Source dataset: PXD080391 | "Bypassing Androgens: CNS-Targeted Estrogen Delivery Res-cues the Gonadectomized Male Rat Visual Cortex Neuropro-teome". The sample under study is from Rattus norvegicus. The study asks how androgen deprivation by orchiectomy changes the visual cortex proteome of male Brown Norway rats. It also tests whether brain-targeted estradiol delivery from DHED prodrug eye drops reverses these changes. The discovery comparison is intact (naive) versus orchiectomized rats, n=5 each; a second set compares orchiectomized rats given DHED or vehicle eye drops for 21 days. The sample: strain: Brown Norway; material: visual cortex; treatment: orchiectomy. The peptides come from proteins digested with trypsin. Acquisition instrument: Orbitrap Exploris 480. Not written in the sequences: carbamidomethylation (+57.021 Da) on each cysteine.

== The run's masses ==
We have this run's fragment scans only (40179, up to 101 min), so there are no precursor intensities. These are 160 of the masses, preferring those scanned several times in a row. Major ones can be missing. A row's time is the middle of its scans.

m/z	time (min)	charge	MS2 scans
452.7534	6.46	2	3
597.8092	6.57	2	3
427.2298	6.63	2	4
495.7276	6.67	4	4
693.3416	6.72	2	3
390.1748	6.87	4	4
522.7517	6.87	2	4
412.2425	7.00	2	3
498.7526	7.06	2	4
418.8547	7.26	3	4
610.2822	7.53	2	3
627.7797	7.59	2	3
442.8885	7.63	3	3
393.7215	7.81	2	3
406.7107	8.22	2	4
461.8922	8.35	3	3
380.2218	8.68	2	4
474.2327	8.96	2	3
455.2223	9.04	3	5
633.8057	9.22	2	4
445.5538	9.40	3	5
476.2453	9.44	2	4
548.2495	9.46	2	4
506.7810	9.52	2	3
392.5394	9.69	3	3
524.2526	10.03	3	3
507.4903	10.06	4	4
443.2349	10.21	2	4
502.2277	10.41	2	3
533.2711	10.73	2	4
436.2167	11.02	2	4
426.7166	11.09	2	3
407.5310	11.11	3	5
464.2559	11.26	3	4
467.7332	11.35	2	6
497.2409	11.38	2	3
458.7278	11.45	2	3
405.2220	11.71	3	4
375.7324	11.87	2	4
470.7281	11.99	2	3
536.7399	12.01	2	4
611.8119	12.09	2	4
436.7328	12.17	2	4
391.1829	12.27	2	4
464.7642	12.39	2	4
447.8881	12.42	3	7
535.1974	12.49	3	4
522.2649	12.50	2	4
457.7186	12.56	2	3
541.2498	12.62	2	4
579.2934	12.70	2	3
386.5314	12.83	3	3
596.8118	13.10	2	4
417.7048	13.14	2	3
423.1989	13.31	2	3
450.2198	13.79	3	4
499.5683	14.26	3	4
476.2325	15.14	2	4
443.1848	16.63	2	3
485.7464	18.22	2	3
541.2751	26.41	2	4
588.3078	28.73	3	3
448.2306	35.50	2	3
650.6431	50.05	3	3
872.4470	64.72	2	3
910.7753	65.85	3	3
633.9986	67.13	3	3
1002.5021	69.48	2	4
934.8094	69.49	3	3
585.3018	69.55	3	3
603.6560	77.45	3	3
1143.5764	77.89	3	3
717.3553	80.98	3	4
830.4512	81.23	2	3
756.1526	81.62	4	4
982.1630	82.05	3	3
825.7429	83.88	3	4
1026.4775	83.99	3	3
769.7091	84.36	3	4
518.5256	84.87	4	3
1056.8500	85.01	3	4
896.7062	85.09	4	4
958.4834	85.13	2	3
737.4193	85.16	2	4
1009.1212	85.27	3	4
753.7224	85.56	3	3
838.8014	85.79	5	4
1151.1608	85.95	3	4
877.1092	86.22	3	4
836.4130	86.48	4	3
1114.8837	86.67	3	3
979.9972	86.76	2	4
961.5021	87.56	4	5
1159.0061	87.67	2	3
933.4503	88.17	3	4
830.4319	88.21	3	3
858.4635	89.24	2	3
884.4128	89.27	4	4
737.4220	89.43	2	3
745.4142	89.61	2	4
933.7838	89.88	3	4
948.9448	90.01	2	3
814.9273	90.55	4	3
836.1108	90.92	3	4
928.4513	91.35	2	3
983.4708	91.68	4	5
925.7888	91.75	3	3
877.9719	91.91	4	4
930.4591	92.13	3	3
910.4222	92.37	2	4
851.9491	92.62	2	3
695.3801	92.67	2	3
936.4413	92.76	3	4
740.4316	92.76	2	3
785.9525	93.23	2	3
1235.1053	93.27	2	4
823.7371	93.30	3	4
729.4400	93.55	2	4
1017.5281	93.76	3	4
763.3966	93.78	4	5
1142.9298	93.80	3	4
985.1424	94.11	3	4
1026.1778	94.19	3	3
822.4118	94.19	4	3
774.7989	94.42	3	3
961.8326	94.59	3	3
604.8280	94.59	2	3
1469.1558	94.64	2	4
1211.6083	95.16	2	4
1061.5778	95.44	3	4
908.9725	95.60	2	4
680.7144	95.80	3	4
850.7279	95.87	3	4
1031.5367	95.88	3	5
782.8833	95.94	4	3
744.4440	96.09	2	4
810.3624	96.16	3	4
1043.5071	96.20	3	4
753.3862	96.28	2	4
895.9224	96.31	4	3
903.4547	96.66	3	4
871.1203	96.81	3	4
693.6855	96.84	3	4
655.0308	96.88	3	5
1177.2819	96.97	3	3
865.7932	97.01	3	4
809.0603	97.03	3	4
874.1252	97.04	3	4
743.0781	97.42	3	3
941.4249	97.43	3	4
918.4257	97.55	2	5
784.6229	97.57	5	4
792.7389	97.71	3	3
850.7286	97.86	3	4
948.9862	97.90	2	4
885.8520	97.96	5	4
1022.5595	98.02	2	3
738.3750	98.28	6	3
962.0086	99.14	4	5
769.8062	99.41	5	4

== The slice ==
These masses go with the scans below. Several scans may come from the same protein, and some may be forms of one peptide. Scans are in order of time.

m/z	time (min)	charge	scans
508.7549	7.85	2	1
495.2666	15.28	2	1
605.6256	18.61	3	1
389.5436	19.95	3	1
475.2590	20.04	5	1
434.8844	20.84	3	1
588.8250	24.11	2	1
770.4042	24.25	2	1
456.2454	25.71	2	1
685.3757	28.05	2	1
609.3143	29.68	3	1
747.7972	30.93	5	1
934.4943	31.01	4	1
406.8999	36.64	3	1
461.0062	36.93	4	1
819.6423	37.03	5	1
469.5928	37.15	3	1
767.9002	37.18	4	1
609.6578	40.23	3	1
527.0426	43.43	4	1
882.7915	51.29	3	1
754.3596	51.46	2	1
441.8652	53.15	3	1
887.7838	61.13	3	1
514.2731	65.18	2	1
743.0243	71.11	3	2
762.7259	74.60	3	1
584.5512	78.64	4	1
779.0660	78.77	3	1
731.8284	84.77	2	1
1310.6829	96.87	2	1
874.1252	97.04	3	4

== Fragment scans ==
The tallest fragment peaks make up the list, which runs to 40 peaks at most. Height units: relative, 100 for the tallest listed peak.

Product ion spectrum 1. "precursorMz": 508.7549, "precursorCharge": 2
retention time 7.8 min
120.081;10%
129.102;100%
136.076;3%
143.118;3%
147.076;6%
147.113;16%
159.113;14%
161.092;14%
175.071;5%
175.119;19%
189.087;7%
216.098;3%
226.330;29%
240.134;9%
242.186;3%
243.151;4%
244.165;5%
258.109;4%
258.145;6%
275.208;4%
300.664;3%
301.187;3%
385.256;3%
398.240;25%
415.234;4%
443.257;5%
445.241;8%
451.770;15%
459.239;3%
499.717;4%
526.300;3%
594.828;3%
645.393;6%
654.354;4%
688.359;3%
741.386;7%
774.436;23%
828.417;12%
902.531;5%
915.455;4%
Putative peptide: TSSSQQPGPK
ID confidence: confident
Interpreted peaks: y1 147.113 | y2 244.165 | y3 301.187 | y4 398.240 | y5 526.300 | y6 654.354 | y7 741.386 | y8 828.417 | y9 915.455 | b2 189.087 | y1-H2O 129.102 | b3-H2O 258.109 | a2 161.092

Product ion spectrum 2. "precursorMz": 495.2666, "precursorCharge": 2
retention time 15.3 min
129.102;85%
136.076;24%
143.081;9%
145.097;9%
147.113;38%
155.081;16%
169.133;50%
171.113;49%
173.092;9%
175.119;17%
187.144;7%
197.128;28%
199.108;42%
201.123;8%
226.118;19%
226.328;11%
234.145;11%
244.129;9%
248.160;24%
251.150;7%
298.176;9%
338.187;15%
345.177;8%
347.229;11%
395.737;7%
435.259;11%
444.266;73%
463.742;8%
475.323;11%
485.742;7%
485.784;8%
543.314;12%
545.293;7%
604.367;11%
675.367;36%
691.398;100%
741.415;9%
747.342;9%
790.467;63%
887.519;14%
Putative peptide: AATAPTATASK
ID confidence: confident
Interpreted peaks: y1 147.113 | y2 234.145 | y7 675.367 | y7++ 338.187 | b2 143.081 | b3 244.129 | y1-H2O 129.102 | b3-H2O 226.118
Apparently also in the isolation window: TPVSEKVTK, 2+, precursor 494.79. Ions: b2 199.108 | y2 248.160 | b3 298.176 | y3 347.229 | y4 475.323 | y5 604.367 | y6 691.398 | b7 741.415 | y7 790.467 | y8 887.519

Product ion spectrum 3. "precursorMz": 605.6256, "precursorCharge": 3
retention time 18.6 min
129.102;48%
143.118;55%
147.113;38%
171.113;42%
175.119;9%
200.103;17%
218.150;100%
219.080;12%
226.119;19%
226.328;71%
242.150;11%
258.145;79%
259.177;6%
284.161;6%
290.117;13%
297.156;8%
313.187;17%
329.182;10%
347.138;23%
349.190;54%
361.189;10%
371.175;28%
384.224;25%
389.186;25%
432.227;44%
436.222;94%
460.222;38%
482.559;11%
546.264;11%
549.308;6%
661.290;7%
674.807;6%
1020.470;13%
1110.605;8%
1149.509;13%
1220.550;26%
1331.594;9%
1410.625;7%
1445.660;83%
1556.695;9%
Putative peptide: AVAQPQAEGSSKDGQGER
ID confidence: confident
Interpreted peaks: y1 175.119 | y5 546.264 | y6 661.290 | y10 1020.470 | y11 1149.509 | y12 1220.550 | y13++ 674.807 | y14 1445.660 | b2 171.113 | b3 242.150 | y15-NH3 1556.695 | a2 143.118 | internal AQP 297.156

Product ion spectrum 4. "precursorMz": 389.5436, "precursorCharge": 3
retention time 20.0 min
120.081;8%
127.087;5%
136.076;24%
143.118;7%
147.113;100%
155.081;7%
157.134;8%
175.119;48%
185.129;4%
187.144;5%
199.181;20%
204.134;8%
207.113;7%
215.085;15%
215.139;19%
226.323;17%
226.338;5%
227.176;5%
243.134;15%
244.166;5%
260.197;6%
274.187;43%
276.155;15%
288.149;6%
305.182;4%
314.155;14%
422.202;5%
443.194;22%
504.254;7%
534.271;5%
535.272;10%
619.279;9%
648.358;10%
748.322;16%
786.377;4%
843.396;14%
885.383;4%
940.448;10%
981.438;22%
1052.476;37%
Putative peptide: ILPGGSAEHTGK
ID confidence: confident
Interpreted peaks: y1 147.113 | y2 204.134 | y3 305.182 | y8 786.377 | y9 843.396 | y9++ 422.202 | y10 940.448 | y10+++ 314.155 | b2 227.176 | a2 199.181

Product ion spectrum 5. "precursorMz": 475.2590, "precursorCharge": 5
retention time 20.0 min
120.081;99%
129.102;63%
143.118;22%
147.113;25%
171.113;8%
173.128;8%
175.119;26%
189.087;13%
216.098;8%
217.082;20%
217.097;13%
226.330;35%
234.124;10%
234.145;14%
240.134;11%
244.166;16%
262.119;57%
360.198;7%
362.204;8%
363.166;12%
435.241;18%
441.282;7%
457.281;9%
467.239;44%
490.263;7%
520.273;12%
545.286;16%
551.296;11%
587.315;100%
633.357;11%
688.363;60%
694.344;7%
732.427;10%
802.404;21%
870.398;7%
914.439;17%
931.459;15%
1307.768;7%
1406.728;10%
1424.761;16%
Putative peptide: AVPAHKPDKTTKPKPACPLCR
ID confidence: tentative
Interpreted peaks: y1 175.119 | y4 545.286 | b2 171.113 | a2 143.118

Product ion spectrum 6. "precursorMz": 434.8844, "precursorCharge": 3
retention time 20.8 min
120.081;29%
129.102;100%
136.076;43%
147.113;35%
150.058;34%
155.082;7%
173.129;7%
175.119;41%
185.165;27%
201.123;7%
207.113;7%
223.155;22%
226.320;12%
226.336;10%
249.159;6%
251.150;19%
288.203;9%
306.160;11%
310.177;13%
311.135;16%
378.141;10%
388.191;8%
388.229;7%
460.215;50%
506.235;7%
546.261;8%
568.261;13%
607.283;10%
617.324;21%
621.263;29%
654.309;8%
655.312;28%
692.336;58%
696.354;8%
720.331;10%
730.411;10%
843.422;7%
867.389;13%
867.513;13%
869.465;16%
Putative peptide: SRTDFKEEYK
ID confidence: confident
Interpreted peaks: y1 147.113 | y2 310.177 | y4 568.261 | y5 696.354 | y6 843.422 | b4 460.215 | b5 607.283 | y1-H2O 129.102 | F immonium 120.081 | Y immonium 136.076

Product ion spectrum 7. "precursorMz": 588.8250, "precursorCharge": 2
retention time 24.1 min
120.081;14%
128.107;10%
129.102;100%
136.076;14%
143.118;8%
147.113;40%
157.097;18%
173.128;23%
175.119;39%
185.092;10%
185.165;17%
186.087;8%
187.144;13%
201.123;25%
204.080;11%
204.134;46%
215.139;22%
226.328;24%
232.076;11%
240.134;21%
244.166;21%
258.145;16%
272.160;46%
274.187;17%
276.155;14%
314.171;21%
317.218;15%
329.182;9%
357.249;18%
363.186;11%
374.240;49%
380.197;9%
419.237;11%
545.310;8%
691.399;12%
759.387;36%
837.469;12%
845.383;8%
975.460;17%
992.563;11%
Putative peptide: SPSTISLKESK
ID confidence: fairly confident
Interpreted peaks: y1 147.113 | y3 363.186 | y6 691.399 | y9 992.563 | y10++ 545.310 | b2 185.092 | y1-H2O 129.102 | a2 157.097

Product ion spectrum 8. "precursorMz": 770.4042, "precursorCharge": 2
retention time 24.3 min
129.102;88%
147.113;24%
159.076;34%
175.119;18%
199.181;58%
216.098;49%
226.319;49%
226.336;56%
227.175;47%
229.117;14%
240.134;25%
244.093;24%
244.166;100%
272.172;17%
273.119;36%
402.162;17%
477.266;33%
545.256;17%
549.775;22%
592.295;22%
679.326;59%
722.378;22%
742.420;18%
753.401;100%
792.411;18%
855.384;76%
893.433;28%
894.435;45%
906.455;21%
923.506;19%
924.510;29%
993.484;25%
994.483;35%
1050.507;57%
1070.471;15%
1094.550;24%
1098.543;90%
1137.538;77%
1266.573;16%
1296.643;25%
Putative peptide: IISQPGPGSESKDPK
ID confidence: fairly confident
Interpreted peaks: y1 147.113 | y2 244.166 | y11 1098.543 | y11++ 549.775 | b2 227.175 | b13 1296.643 | y1-H2O 129.102 | a2 199.181
Apparently also in the isolation window: TGNESGSNLSDSGSVK, 2+, precursor 769.85. Ions: b2 159.076 | b3 273.119 | b4 402.162 | y5 477.266 | y6 592.295 | y7 679.326 | y8 792.411 | y9 906.455 | y10 993.484 | y11 1050.507 | y12 1137.538 | y13 1266.573

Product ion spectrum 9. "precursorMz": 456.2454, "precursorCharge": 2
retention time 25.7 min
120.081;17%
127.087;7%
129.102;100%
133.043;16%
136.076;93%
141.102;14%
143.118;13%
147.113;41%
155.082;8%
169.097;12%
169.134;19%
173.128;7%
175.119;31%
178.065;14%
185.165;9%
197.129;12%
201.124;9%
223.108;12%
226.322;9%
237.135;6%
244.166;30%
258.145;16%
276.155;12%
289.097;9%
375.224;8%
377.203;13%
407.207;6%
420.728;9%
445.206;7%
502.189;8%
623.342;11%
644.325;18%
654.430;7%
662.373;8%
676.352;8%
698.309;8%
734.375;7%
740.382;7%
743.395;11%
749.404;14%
Putative peptide: APVGDVEPK
ID confidence: confident
Interpreted peaks: y1 147.113 | y2 244.166 | y6 644.325 | y7 743.395 | y8++ 420.728 | b2 169.097 | y1-H2O 129.102 | a2 141.102

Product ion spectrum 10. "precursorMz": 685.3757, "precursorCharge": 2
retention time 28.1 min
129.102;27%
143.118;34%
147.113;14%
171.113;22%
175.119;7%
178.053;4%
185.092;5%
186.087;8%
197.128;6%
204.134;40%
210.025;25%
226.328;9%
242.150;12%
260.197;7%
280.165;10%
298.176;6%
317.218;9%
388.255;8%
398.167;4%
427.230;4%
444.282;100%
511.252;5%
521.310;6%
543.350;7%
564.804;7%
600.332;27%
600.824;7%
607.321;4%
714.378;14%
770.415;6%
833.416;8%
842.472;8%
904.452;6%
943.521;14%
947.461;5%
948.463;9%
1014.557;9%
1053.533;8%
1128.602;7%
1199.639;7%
Putative peptide: GIANATKNPDAIGK
ID confidence: confident
Interpreted peaks: y1 147.113 | y2 204.134 | y3 317.218 | y4 388.255 | y6 600.332 | y7 714.378 | y8 842.472 | y9 943.521 | y10 1014.557 | y11 1128.602 | y11++ 564.804 | y12 1199.639 | b2 171.113 | b3 242.150 | b5 427.230 | b8 770.415 | b11 1053.533 | y1-H2O 129.102 | b6-NH3 511.252 | a2 143.118 | internal AN 186.087 | internal NPDA 398.167

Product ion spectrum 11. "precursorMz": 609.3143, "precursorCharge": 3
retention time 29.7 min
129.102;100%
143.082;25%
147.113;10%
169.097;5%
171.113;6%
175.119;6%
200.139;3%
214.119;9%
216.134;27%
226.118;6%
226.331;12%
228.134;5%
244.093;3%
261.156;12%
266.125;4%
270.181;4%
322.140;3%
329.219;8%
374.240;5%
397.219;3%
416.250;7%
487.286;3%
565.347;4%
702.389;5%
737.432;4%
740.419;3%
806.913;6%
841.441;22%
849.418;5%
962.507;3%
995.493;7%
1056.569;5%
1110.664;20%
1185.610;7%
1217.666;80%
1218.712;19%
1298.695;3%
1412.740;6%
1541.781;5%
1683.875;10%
Putative peptide: AAAAENLESKPEQAPTAK
ID confidence: confident
Interpreted peaks: y1 147.113 | y4 416.250 | y5 487.286 | y8 841.441 | y10 1056.569 | y11 1185.610 | y12 1298.695 | y13 1412.740 | y14 1541.781 | y15++ 806.913 | b2 143.082 | b3 214.119 | y1-H2O 129.102 | y2-H2O 200.139

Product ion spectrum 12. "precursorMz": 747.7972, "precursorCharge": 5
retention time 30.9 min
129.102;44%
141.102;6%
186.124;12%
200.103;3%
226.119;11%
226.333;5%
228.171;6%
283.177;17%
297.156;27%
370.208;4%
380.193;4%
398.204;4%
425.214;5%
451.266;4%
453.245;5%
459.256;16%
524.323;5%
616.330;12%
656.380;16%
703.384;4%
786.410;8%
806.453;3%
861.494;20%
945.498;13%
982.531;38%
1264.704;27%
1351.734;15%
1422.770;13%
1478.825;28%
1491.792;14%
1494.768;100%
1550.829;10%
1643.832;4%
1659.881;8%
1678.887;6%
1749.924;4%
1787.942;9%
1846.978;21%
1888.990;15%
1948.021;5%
Putative peptide: VKPQAPGTGKPSQQSPAQTPAQQASPGKPVAQQPGSAK
ID confidence: fairly confident
Interpreted peaks: y5 459.256 | y8 786.410 | y10 982.531 | y13 1264.704 | y14 1351.734 | y15 1422.770 | y16 1550.829 | y17 1678.887 | y18 1749.924 | y19 1846.978 | y19+++ 616.330 | y20 1948.021 | b2 228.171 | b5 524.323 | b15 1491.792 | b17 1659.881 | b18 1787.942 | b19 1888.990 | y1-H2O 129.102 | internal GK 186.124 | internal QA 200.103 | internal PQ 226.119 | internal GKP 283.177 | internal PQA 297.156 | internal GKPS 370.208 | internal PAQT 398.204 | internal PAQQ 425.214

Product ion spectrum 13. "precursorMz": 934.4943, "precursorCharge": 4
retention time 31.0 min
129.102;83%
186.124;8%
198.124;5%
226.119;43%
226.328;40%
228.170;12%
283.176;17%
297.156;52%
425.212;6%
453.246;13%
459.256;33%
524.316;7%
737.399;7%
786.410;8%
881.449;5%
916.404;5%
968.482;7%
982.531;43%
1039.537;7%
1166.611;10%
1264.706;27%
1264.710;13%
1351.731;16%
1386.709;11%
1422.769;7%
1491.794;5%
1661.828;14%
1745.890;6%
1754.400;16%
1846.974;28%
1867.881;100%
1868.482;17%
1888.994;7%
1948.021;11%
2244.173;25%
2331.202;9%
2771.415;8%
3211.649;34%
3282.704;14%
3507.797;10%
The same neutral mass as scan 12, at another charge and at about the same time. Recurring here: scan 12's y5, y8, y10, y13, y14, y15, y19 and y20.
Putative peptide: VKPQAPGTGKPSQQSPAQTPAQQASPGKPVAQQPGSAK
ID confidence: fairly confident
Interpreted peaks: y5 459.256 | y8 786.410 | y10 982.531 | y13 1264.706 | y14 1351.731 | y15 1422.769 | y19 1846.974 | y20 1948.021 | y23 2244.173 | y24 2331.202 | y28 2771.415 | y33 3211.649 | y34 3282.704 | y36 3507.797 | y36++ 1754.400 | b2 228.170 | b5 524.316 | b15 1491.794 | b19 1888.994 | y1-H2O 129.102 | y36-NH3++ 1745.890 | b15-H2O++ 737.399 | internal GK 186.124 | internal PQ-CO 198.124 | internal PQ 226.119 | internal GKP 283.176 | internal PQA 297.156 | internal PAQQ 425.212

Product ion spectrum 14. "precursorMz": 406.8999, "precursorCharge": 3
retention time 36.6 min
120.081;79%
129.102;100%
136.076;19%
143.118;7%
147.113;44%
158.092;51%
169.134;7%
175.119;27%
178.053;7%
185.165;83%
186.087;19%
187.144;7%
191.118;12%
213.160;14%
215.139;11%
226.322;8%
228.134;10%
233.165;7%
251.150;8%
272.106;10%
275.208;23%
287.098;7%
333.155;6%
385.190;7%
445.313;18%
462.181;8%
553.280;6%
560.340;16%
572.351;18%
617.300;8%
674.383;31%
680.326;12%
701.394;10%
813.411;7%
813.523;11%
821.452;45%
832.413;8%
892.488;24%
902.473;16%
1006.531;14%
Putative peptide: LVNIFSGMPLK
ID confidence: tentative
Interpreted peaks: y1 147.113 | y8 892.488 | y9 1006.531 | b2 213.160 | b6 674.383 | y1-H2O 129.102 | a2 185.165 | F immonium 120.081

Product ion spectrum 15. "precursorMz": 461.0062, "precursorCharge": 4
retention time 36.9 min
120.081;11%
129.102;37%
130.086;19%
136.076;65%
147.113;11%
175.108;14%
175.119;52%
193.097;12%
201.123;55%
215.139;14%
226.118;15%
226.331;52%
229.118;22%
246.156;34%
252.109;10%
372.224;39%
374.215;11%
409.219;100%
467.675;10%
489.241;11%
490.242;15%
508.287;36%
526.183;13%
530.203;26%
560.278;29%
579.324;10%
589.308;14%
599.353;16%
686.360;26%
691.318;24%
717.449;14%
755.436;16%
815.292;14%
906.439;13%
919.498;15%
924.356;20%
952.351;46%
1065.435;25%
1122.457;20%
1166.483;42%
Putative peptide: KRPTPLEIGYSSSHLR
ID confidence: tentative
Interpreted peaks: y1 175.119 | y6 686.360 | y8 906.439 | Y immonium 136.076
Apparently also in the isolation window: HNNCMASHLTPAVYAR, 4+, precursor 461.22. Ions: y2 246.156 | b2 252.109 | y3 409.219 | y4 508.287 | b4 526.183 | y5 579.324 | b7 815.292 | b8 952.351 | b9 1065.435 | b10 1166.483

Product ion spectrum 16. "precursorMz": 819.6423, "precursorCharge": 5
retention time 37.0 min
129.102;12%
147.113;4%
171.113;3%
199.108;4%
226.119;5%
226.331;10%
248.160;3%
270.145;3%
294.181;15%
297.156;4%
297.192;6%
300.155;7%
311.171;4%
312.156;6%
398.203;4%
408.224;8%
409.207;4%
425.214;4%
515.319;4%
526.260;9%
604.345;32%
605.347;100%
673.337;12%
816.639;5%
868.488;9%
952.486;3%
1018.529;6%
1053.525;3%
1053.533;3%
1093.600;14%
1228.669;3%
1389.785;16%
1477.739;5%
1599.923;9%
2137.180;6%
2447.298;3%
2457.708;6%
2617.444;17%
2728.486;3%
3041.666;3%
Putative peptide: TPAQQSGPGKTPAQQPGPTKPSPQQPIPAKPQPQQPVATK
ID confidence: fairly confident
Interpreted peaks: y1 147.113 | y2 248.160 | y5 515.319 | y8 868.488 | y10 1093.600 | y13 1389.785 | y15 1599.923 | y20 2137.180 | y25 2617.444 | y29 3041.666 | b2 199.108 | b3 270.145 | b4 398.203 | b5 526.260 | b10 952.486 | b11 1053.533 | b15 1477.739 | y1-H2O 129.102 | y26-NH3 2728.486 | a2 171.113 | internal PAQ 297.156 | internal PAK 297.192 | internal PAQQ 425.214

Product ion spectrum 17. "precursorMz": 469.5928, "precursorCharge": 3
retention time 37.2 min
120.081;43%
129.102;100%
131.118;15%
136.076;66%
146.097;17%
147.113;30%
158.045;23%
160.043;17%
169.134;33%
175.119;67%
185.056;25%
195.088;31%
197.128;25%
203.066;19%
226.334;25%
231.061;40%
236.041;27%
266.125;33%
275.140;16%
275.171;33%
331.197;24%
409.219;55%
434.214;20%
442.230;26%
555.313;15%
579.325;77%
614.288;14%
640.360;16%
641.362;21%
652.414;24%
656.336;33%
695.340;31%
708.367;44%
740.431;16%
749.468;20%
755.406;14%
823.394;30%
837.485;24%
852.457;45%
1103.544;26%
Putative peptide: LPSGSLPVSTHPSK
ID confidence: fairly confident
Interpreted peaks: y1 147.113 | y3 331.197 | y6 656.336 | y7 755.406 | y8 852.457 | b5 442.230 | b6 555.313 | y1-H2O 129.102

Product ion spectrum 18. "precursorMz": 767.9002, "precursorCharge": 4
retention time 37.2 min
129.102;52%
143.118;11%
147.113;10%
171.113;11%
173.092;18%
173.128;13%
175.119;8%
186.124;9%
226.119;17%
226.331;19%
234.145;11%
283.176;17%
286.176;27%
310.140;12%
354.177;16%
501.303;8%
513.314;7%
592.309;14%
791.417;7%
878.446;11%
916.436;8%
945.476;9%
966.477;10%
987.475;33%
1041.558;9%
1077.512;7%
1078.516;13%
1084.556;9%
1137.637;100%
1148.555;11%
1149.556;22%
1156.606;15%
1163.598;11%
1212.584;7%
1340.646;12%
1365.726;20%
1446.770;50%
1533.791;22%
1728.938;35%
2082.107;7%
Putative peptide: KQELDSSQAPQQPGKPPDPGRPTQPGLSK
ID confidence: fairly confident
Interpreted peaks: y1 147.113 | y2 234.145 | y5 501.303 | y11 1137.637 | y14 1446.770 | y17 1728.938 | y20 2082.107 | y20++ 1041.558 | b8 916.436 | b9 987.475 | b11 1212.584 | b12 1340.646 | b18++ 966.477 | y1-H2O 129.102 | internal GL-CO 143.118 | internal GL 171.113 | internal GK 186.124 | internal PQ 226.119 | internal PGK 283.176 | internal PPD 310.140 | internal PQQ 354.177 | internal PGKPPD 592.309

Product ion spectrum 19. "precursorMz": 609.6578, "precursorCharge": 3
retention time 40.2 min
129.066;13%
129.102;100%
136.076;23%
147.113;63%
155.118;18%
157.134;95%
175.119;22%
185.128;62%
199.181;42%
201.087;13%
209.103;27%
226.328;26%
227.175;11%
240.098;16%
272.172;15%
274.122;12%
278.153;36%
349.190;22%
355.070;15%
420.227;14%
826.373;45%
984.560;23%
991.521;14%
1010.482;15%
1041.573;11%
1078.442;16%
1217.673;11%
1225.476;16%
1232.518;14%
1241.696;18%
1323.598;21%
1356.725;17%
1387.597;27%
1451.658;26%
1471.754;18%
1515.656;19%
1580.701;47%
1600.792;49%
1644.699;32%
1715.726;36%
Putative peptide: IIEDDEKPVDLTAGRR
ID confidence: fairly confident
Interpreted peaks: y1 175.119 | y9 984.560 | y11 1241.696 | y12 1356.725 | y13 1471.754 | y14 1600.792 | b2 227.175 | a2 199.181
Apparently also in the isolation window: LAEQAERYDDM[Oxidation]AAAMK, 3+, precursor 610.28. Ions: y1 147.113 | b2 185.128 | y2 278.153 | y3 349.190 | y4 420.227 | y12 1387.597 | y13 1515.656 | y14 1644.699 | y15 1715.726

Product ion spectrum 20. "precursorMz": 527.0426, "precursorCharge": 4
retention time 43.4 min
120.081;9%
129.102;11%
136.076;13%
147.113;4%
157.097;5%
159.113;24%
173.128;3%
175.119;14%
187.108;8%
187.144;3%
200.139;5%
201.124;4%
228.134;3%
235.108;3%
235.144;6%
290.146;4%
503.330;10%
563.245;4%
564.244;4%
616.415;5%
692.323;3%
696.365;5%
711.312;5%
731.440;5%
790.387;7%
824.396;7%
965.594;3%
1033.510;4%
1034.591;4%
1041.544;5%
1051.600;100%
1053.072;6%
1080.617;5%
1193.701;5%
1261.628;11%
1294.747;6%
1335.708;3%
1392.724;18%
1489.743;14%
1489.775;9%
Putative peptide: SRPSSRPSSVYGLDLSIKR
ID confidence: fairly confident
Interpreted peaks: y1 175.119 | y4 503.330 | y5 616.415 | y6 731.440 | b10 1041.544 | b12 1261.628 | b14 1489.743 | y3-NH3++ 200.139 | precursor++ 1053.072 | Y immonium 136.076
Apparently also in the isolation window: SVVTLDGGKLVHVQK, 3+, precursor 527.31. Ions: y1 147.113 | b2 187.108 | y9 965.594 | y10 1080.617 | y11 1193.701 | y12 1294.747

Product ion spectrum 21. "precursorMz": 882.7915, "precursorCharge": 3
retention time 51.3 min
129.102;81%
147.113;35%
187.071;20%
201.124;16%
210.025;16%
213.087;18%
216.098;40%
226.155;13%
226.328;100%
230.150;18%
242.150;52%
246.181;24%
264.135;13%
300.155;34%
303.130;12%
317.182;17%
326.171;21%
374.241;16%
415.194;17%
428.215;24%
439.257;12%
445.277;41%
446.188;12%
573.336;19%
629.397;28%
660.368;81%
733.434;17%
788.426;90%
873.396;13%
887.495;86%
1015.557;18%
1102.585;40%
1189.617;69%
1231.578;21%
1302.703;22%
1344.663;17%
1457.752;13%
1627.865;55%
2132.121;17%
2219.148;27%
Putative peptide: ADIQSSSTTKPDILSSQVQSQAQVK
ID confidence: confident
Interpreted peaks: y1 147.113 | y2 246.181 | y3 374.241 | y4 445.277 | y5 573.336 | y6 660.368 | y7 788.426 | y8 887.495 | y9 1015.557 | y10 1102.585 | y11 1189.617 | y12 1302.703 | y15 1627.865 | y20 2132.121 | y21 2219.148 | b2 187.071 | b3 300.155 | b4 428.215 | b12 1231.578 | b13 1344.663 | b14 1457.752 | y1-H2O 129.102 | b9-H2O 873.396 | internal LS 201.124 | internal PD 213.087 | internal QS 216.098 | internal KP 226.155 | internal TK 230.150 | internal IQ 242.150 | internal QSS 303.130 | internal PDI 326.171 | internal QSQA 415.194 | internal PDIL 439.257

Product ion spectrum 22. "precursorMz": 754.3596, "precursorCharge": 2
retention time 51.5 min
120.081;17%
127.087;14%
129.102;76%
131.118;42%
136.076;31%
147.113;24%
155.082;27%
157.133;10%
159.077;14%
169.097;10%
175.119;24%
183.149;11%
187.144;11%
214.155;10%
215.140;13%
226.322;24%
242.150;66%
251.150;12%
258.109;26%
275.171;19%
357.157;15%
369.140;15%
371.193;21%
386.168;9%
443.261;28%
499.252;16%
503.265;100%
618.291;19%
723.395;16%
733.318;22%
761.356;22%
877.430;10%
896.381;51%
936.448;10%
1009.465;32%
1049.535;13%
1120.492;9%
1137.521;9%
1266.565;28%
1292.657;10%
Putative peptide: LQEQIYDDPMQK
ID confidence: confident
Interpreted peaks: y1 147.113 | y2 275.171 | y4 503.265 | y5 618.291 | y6 733.318 | y7 896.381 | y8 1009.465 | y9 1137.521 | y10 1266.565 | b2 242.150 | b3 371.193 | b4 499.252 | y1-H2O 129.102 | y9-NH3 1120.492 | a2 214.155 | internal QE 258.109 | internal PMQ 357.157 | internal QEQ 386.168 | Y immonium 136.076

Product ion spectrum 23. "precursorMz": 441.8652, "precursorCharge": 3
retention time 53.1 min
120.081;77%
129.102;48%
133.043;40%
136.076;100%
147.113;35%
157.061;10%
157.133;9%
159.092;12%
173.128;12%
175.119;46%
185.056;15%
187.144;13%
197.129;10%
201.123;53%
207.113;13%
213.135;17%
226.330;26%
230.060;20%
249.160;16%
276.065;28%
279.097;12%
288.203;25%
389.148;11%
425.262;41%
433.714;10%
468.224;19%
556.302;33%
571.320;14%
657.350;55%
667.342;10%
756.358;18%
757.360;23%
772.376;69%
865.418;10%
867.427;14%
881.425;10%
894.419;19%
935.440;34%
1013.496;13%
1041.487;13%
Putative peptide: CDIYDTMHLR
ID confidence: confident
Interpreted peaks: y1 175.119 | y2 288.203 | y3 425.262 | y3++ 213.135 | y4 556.302 | y5 657.350 | y6 772.376 | y7 935.440 | y7++ 468.224 | b2 276.065 | b3 389.148 | a1 133.043 | internal YD 279.097 | Y immonium 136.076

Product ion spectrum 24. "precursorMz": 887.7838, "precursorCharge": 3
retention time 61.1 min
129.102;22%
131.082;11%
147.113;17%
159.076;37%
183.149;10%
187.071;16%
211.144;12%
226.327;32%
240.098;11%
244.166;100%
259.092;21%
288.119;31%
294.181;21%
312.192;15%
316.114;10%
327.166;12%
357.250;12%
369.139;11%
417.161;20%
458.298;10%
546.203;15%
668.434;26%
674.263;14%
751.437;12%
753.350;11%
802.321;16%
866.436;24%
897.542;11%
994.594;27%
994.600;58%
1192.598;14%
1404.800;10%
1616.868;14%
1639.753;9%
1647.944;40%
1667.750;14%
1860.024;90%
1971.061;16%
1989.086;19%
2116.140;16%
Putative peptide: TGEEEQQPDSRPEALPGATPLTLPK
ID confidence: confident
Interpreted peaks: y1 147.113 | y2 244.166 | y3 357.250 | y4 458.298 | y6 668.434 | y9 897.542 | y10 994.594 | y14 1404.800 | y16 1647.944 | y18 1860.024 | y20 2116.140 | b2 159.076 | b3 288.119 | b4 417.161 | b5 546.203 | b6 674.263 | b7 802.321 | b15 1667.750 | y1-H2O 129.102 | y19-NH3 1971.061 | a2 131.082 | a15 1639.753 | internal LP-CO 183.149 | internal GE 187.071 | internal LP 211.144 | internal EE 259.092 | internal TPL-H2O 294.181 | internal TPL 312.192 | internal GEE 316.114 | internal PGAT 327.166

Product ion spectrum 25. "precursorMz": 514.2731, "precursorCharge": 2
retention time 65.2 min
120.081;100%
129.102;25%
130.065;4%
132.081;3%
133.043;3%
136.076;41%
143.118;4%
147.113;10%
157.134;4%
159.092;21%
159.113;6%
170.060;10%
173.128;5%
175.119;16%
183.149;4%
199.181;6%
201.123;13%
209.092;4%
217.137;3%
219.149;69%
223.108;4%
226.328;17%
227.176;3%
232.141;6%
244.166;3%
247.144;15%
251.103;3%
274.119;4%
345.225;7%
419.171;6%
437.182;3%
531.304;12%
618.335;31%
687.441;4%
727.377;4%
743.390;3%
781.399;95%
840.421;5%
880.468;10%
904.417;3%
Putative peptide: FVYSWIGR
ID confidence: confident
Interpreted peaks: y1 175.119 | y2 232.141 | y3 345.225 | y4 531.304 | y5 618.335 | y6 781.399 | y7 880.468 | b2 247.144 | a2 219.149 | internal YS-CO 223.108 | internal YS 251.103 | internal SW 274.119 | internal YSW-H2O 419.171 | internal YSW 437.182 | F immonium 120.081 | Y immonium 136.076 | W immonium 159.092

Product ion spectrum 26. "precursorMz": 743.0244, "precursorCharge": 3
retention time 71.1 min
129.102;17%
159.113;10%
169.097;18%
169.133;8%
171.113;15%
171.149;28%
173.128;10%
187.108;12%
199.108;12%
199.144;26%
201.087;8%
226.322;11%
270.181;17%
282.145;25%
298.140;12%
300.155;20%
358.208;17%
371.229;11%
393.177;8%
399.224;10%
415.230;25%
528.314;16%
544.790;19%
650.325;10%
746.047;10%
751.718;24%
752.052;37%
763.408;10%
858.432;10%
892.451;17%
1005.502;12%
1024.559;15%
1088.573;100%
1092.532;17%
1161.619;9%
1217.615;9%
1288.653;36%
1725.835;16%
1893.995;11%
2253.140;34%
Putative peptide: ACAEQDGILASAEQLHTAWR
ID confidence: tentative
Interpreted peaks: none made

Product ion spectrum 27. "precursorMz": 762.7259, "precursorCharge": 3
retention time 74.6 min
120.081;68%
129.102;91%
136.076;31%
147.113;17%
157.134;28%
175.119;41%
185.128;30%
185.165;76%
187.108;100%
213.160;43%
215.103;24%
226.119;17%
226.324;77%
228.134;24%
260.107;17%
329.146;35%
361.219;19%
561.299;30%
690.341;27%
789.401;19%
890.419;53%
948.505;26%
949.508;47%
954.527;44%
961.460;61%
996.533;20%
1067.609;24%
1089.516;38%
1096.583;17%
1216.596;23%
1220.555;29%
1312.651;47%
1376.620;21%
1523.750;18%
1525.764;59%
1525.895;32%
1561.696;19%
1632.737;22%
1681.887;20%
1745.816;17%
Putative peptide: ALPRHWLDQREDPPEEVAK
ID confidence: tentative
Interpreted peaks: y1 147.113 | y13 1525.764 | b2 185.128 | y1-H2O 129.102 | a2 157.134
Apparently also in the isolation window: DVGGIVLANACGPCIGQWDRK, 3+, precursor 762.71. Ions: b2 215.103 | b4 329.146 | y6 789.401 | y10 1216.596 | y11 1376.620 | y13 1561.696 | y14 1632.737 | y15 1745.816

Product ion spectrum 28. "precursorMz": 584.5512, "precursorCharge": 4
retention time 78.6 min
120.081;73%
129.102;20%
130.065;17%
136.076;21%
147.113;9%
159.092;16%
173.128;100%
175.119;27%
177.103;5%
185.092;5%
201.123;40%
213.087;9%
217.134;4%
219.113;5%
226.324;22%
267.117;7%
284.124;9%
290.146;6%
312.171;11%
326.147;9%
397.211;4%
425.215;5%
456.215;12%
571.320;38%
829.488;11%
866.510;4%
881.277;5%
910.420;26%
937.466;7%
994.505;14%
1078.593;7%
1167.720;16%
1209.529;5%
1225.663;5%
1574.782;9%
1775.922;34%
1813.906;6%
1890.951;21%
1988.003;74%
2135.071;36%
Putative peptide: TVFPDAIIIRPSDMFGREDR
ID confidence: fairly confident
Interpreted peaks: y1 175.119 | y2 290.146 | y7 910.420 | y10 1209.529 | y15 1775.922 | y16 1890.951 | y17 1988.003 | y17++ 994.505 | y18 2135.071 | b2 201.123 | y13-NH3 1574.782 | y16-NH3++ 937.466 | a2 173.128 | internal PS 185.092 | internal PD 213.087 | internal PDA 284.124 | internal PDAI 397.211 | F immonium 120.081

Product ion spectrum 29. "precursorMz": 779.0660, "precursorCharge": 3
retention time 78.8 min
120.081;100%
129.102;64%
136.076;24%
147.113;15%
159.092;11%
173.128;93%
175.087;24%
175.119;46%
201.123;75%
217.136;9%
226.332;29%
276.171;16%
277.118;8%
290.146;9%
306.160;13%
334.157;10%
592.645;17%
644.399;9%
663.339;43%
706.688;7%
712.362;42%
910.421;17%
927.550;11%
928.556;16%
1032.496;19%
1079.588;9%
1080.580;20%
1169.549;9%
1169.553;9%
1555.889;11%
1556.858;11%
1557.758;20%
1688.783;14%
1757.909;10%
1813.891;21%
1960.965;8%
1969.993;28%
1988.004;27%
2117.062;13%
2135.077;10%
The same neutral mass as scan 28, at another charge and at about the same time. Shared peaks include that scan's b2, y1, y2, y7, y17 and y18.
Putative peptide: TVFPDAIIIRPSDMFGREDR
ID confidence: fairly confident
Interpreted peaks: y1 175.119 | y2 290.146 | y7 910.421 | y17 1988.004 | y17+++ 663.339 | y18 2135.077 | y18+++ 712.362 | b2 201.123 | y15-H2O 1757.909 | y17-H2O 1969.993 | y18-H2O 2117.062 | a2 173.128 | F immonium 120.081

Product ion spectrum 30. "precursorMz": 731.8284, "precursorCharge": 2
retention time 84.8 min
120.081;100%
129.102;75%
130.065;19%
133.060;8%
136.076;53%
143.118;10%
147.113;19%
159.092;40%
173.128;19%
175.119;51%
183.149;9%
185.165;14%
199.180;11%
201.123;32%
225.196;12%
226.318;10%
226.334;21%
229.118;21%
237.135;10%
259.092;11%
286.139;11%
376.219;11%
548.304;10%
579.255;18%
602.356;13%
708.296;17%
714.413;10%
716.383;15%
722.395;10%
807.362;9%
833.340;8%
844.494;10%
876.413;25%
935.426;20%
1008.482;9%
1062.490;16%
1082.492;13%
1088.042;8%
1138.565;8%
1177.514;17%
Putative peptide: DGLDWCNAGWLR
ID confidence: fairly confident
Interpreted peaks: y1 175.119 | y6 716.383 | y7 876.413 | y8 1062.490 | y9 1177.514 | b3 286.139 | W immonium 159.092
Apparently also in the isolation window: DQGSCGSCWAFGAVEAMSDR, 3+, precursor 730.96. Ions: y5 579.255 | y6 708.296 | y7 807.362 | y9 935.426 | y10 1082.492

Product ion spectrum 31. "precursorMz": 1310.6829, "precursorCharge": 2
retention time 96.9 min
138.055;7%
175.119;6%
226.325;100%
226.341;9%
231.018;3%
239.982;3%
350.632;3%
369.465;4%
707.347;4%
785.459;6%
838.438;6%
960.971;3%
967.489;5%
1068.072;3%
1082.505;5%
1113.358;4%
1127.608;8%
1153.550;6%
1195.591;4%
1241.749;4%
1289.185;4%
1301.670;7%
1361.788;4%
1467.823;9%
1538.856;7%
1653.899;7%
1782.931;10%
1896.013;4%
Putative peptide: TSVAQTHLEDAGVAIAAAEAAVQQLR
ID confidence: fairly confident
Interpreted peaks: y1 175.119 | y7 785.459 | y11 1127.608 | y15 1467.823 | y16 1538.856 | y17 1653.899 | y18 1782.931 | y19 1896.013 | b8 838.438 | b9 967.489 | b10 1082.505 | b11 1153.550 | b7-H2O 707.347 | precursor-H2O++ 1301.670

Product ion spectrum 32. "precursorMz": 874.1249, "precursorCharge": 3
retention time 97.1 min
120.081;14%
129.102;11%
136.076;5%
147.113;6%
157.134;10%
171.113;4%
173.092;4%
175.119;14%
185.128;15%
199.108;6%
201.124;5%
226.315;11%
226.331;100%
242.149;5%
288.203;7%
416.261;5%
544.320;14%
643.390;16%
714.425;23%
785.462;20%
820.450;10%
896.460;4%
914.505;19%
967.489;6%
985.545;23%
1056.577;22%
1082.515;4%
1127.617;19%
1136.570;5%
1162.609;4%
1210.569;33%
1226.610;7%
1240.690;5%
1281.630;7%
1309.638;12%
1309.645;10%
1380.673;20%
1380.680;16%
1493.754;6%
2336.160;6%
Same neutral mass as scan 31, in a different charge state and at about the same time. Shared peaks include that scan's b9, b10, y1, y7 and y11.
Putative peptide: TSVAQTHLEDAGVAIAAAEAAVQQLR
ID confidence: confident
Interpreted peaks: y1 175.119 | y2 288.203 | y3 416.261 | y4 544.320 | y5 643.390 | y6 714.425 | y7 785.462 | y8 914.505 | y9 985.545 | y10 1056.577 | y11 1127.617 | y12 1240.690 | b9 967.489 | b10 1082.515 | b12 1210.569 | b13 1309.638 | b14 1380.673 | b15 1493.754 | internal AI-CO 157.134 | internal VA 171.113 | internal AI 185.128 | internal QL 242.149

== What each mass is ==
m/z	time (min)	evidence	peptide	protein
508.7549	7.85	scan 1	TSSSQQPGPK	Pclo
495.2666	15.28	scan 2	AATAPTATASK	Pclo
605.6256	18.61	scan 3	AVAQPQAEGSSKDGQGER	Pclo
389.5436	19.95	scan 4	ILPGGSAEHTGK	a variant or close relative of Pclo
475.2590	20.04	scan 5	AVPAHKPDKTTKPKPACPLCR (uncertain)	Pclo, if the peptide is right
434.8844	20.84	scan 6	SRTDFKEEYK	Pclo
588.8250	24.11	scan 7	SPSTISLKESK	Pclo
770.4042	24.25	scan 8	IISQPGPGSESKDPK	Pclo
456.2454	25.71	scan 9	APVGDVEPK	Pclo
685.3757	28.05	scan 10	GIANATKNPDAIGK	Ndufa9
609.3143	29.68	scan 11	AAAAENLESKPEQAPTAK	Pclo
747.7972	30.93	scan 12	VKPQAPGTGKPSQQSPAQTPAQQASPGKPVAQQPGSAK	Pclo
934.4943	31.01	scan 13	VKPQAPGTGKPSQQSPAQTPAQQASPGKPVAQQPGSAK	Pclo
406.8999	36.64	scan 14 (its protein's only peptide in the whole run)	LVNIFSGMPLK (only a guess)	Extl2, if the peptide is right (rests on one peptide)
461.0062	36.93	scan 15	KRPTPLEIGYSSSHLR (uncertain)	Pclo, if the peptide is right
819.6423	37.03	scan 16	TPAQQSGPGKTPAQQPGPTKPSPQQPIPAKPQPQQPVATK	Pclo
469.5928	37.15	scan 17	LPSGSLPVSTHPSK	Pclo
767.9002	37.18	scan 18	KQELDSSQAPQQPGKPPDPGRPTQPGLSK	Pclo
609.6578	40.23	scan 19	IIEDDEKPVDLTAGRR	Pclo
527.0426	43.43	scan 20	SRPSSRPSSVYGLDLSIKR	Pclo
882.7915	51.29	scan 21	ADIQSSSTTKPDILSSQVQSQAQVK	Pclo
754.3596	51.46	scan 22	LQEQIYDDPMQK	Pclo
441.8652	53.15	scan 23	CDIYDTMHLR	Ndufa9
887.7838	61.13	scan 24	TGEEEQQPDSRPEALPGATPLTLPK	a variant or close relative of Pclo
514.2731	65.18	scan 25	FVYSWIGR	Ndufa9
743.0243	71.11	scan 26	ACAEQDGILASAEQLHTAWR (uncertain)	Hapln4, if the peptide is right
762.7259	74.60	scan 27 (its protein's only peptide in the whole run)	ALPRHWLDQREDPPEEVAK (only a guess)	Trim40, if the peptide is right (rests on one peptide)
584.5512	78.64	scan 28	TVFPDAIIIRPSDMFGREDR	Ndufa9
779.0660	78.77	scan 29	TVFPDAIIIRPSDMFGREDR	Ndufa9
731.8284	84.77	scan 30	DGLDWCNAGWLR	Hapln4
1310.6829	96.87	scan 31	TSVAQTHLEDAGVAIAAAEAAVQQLR	Pclo
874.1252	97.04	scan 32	TSVAQTHLEDAGVAIAAAEAAVQQLR	Pclo

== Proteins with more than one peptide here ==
- Scans 1, 2, 3, 4, 6, 7, 8, 9, 11, 12, 13, 16, 17, 18, 19, 20, 21, 22, 24, 31 and 32: 19 peptides of Protein piccolo (Pclo, Q9JKS6) or of its close relatives. Scans 5 and 15 may belong here too.
- Scans 10, 23, 25, 28 and 29: 4 peptides of NADH dehydrogenase [ubiquinone] 1 alpha subcomplex subunit 9, mitochondrial (Ndufa9, Q5BK63). These scans cover residues 86-95, 193-212, 248-261 and 296-303 of its 377 residues.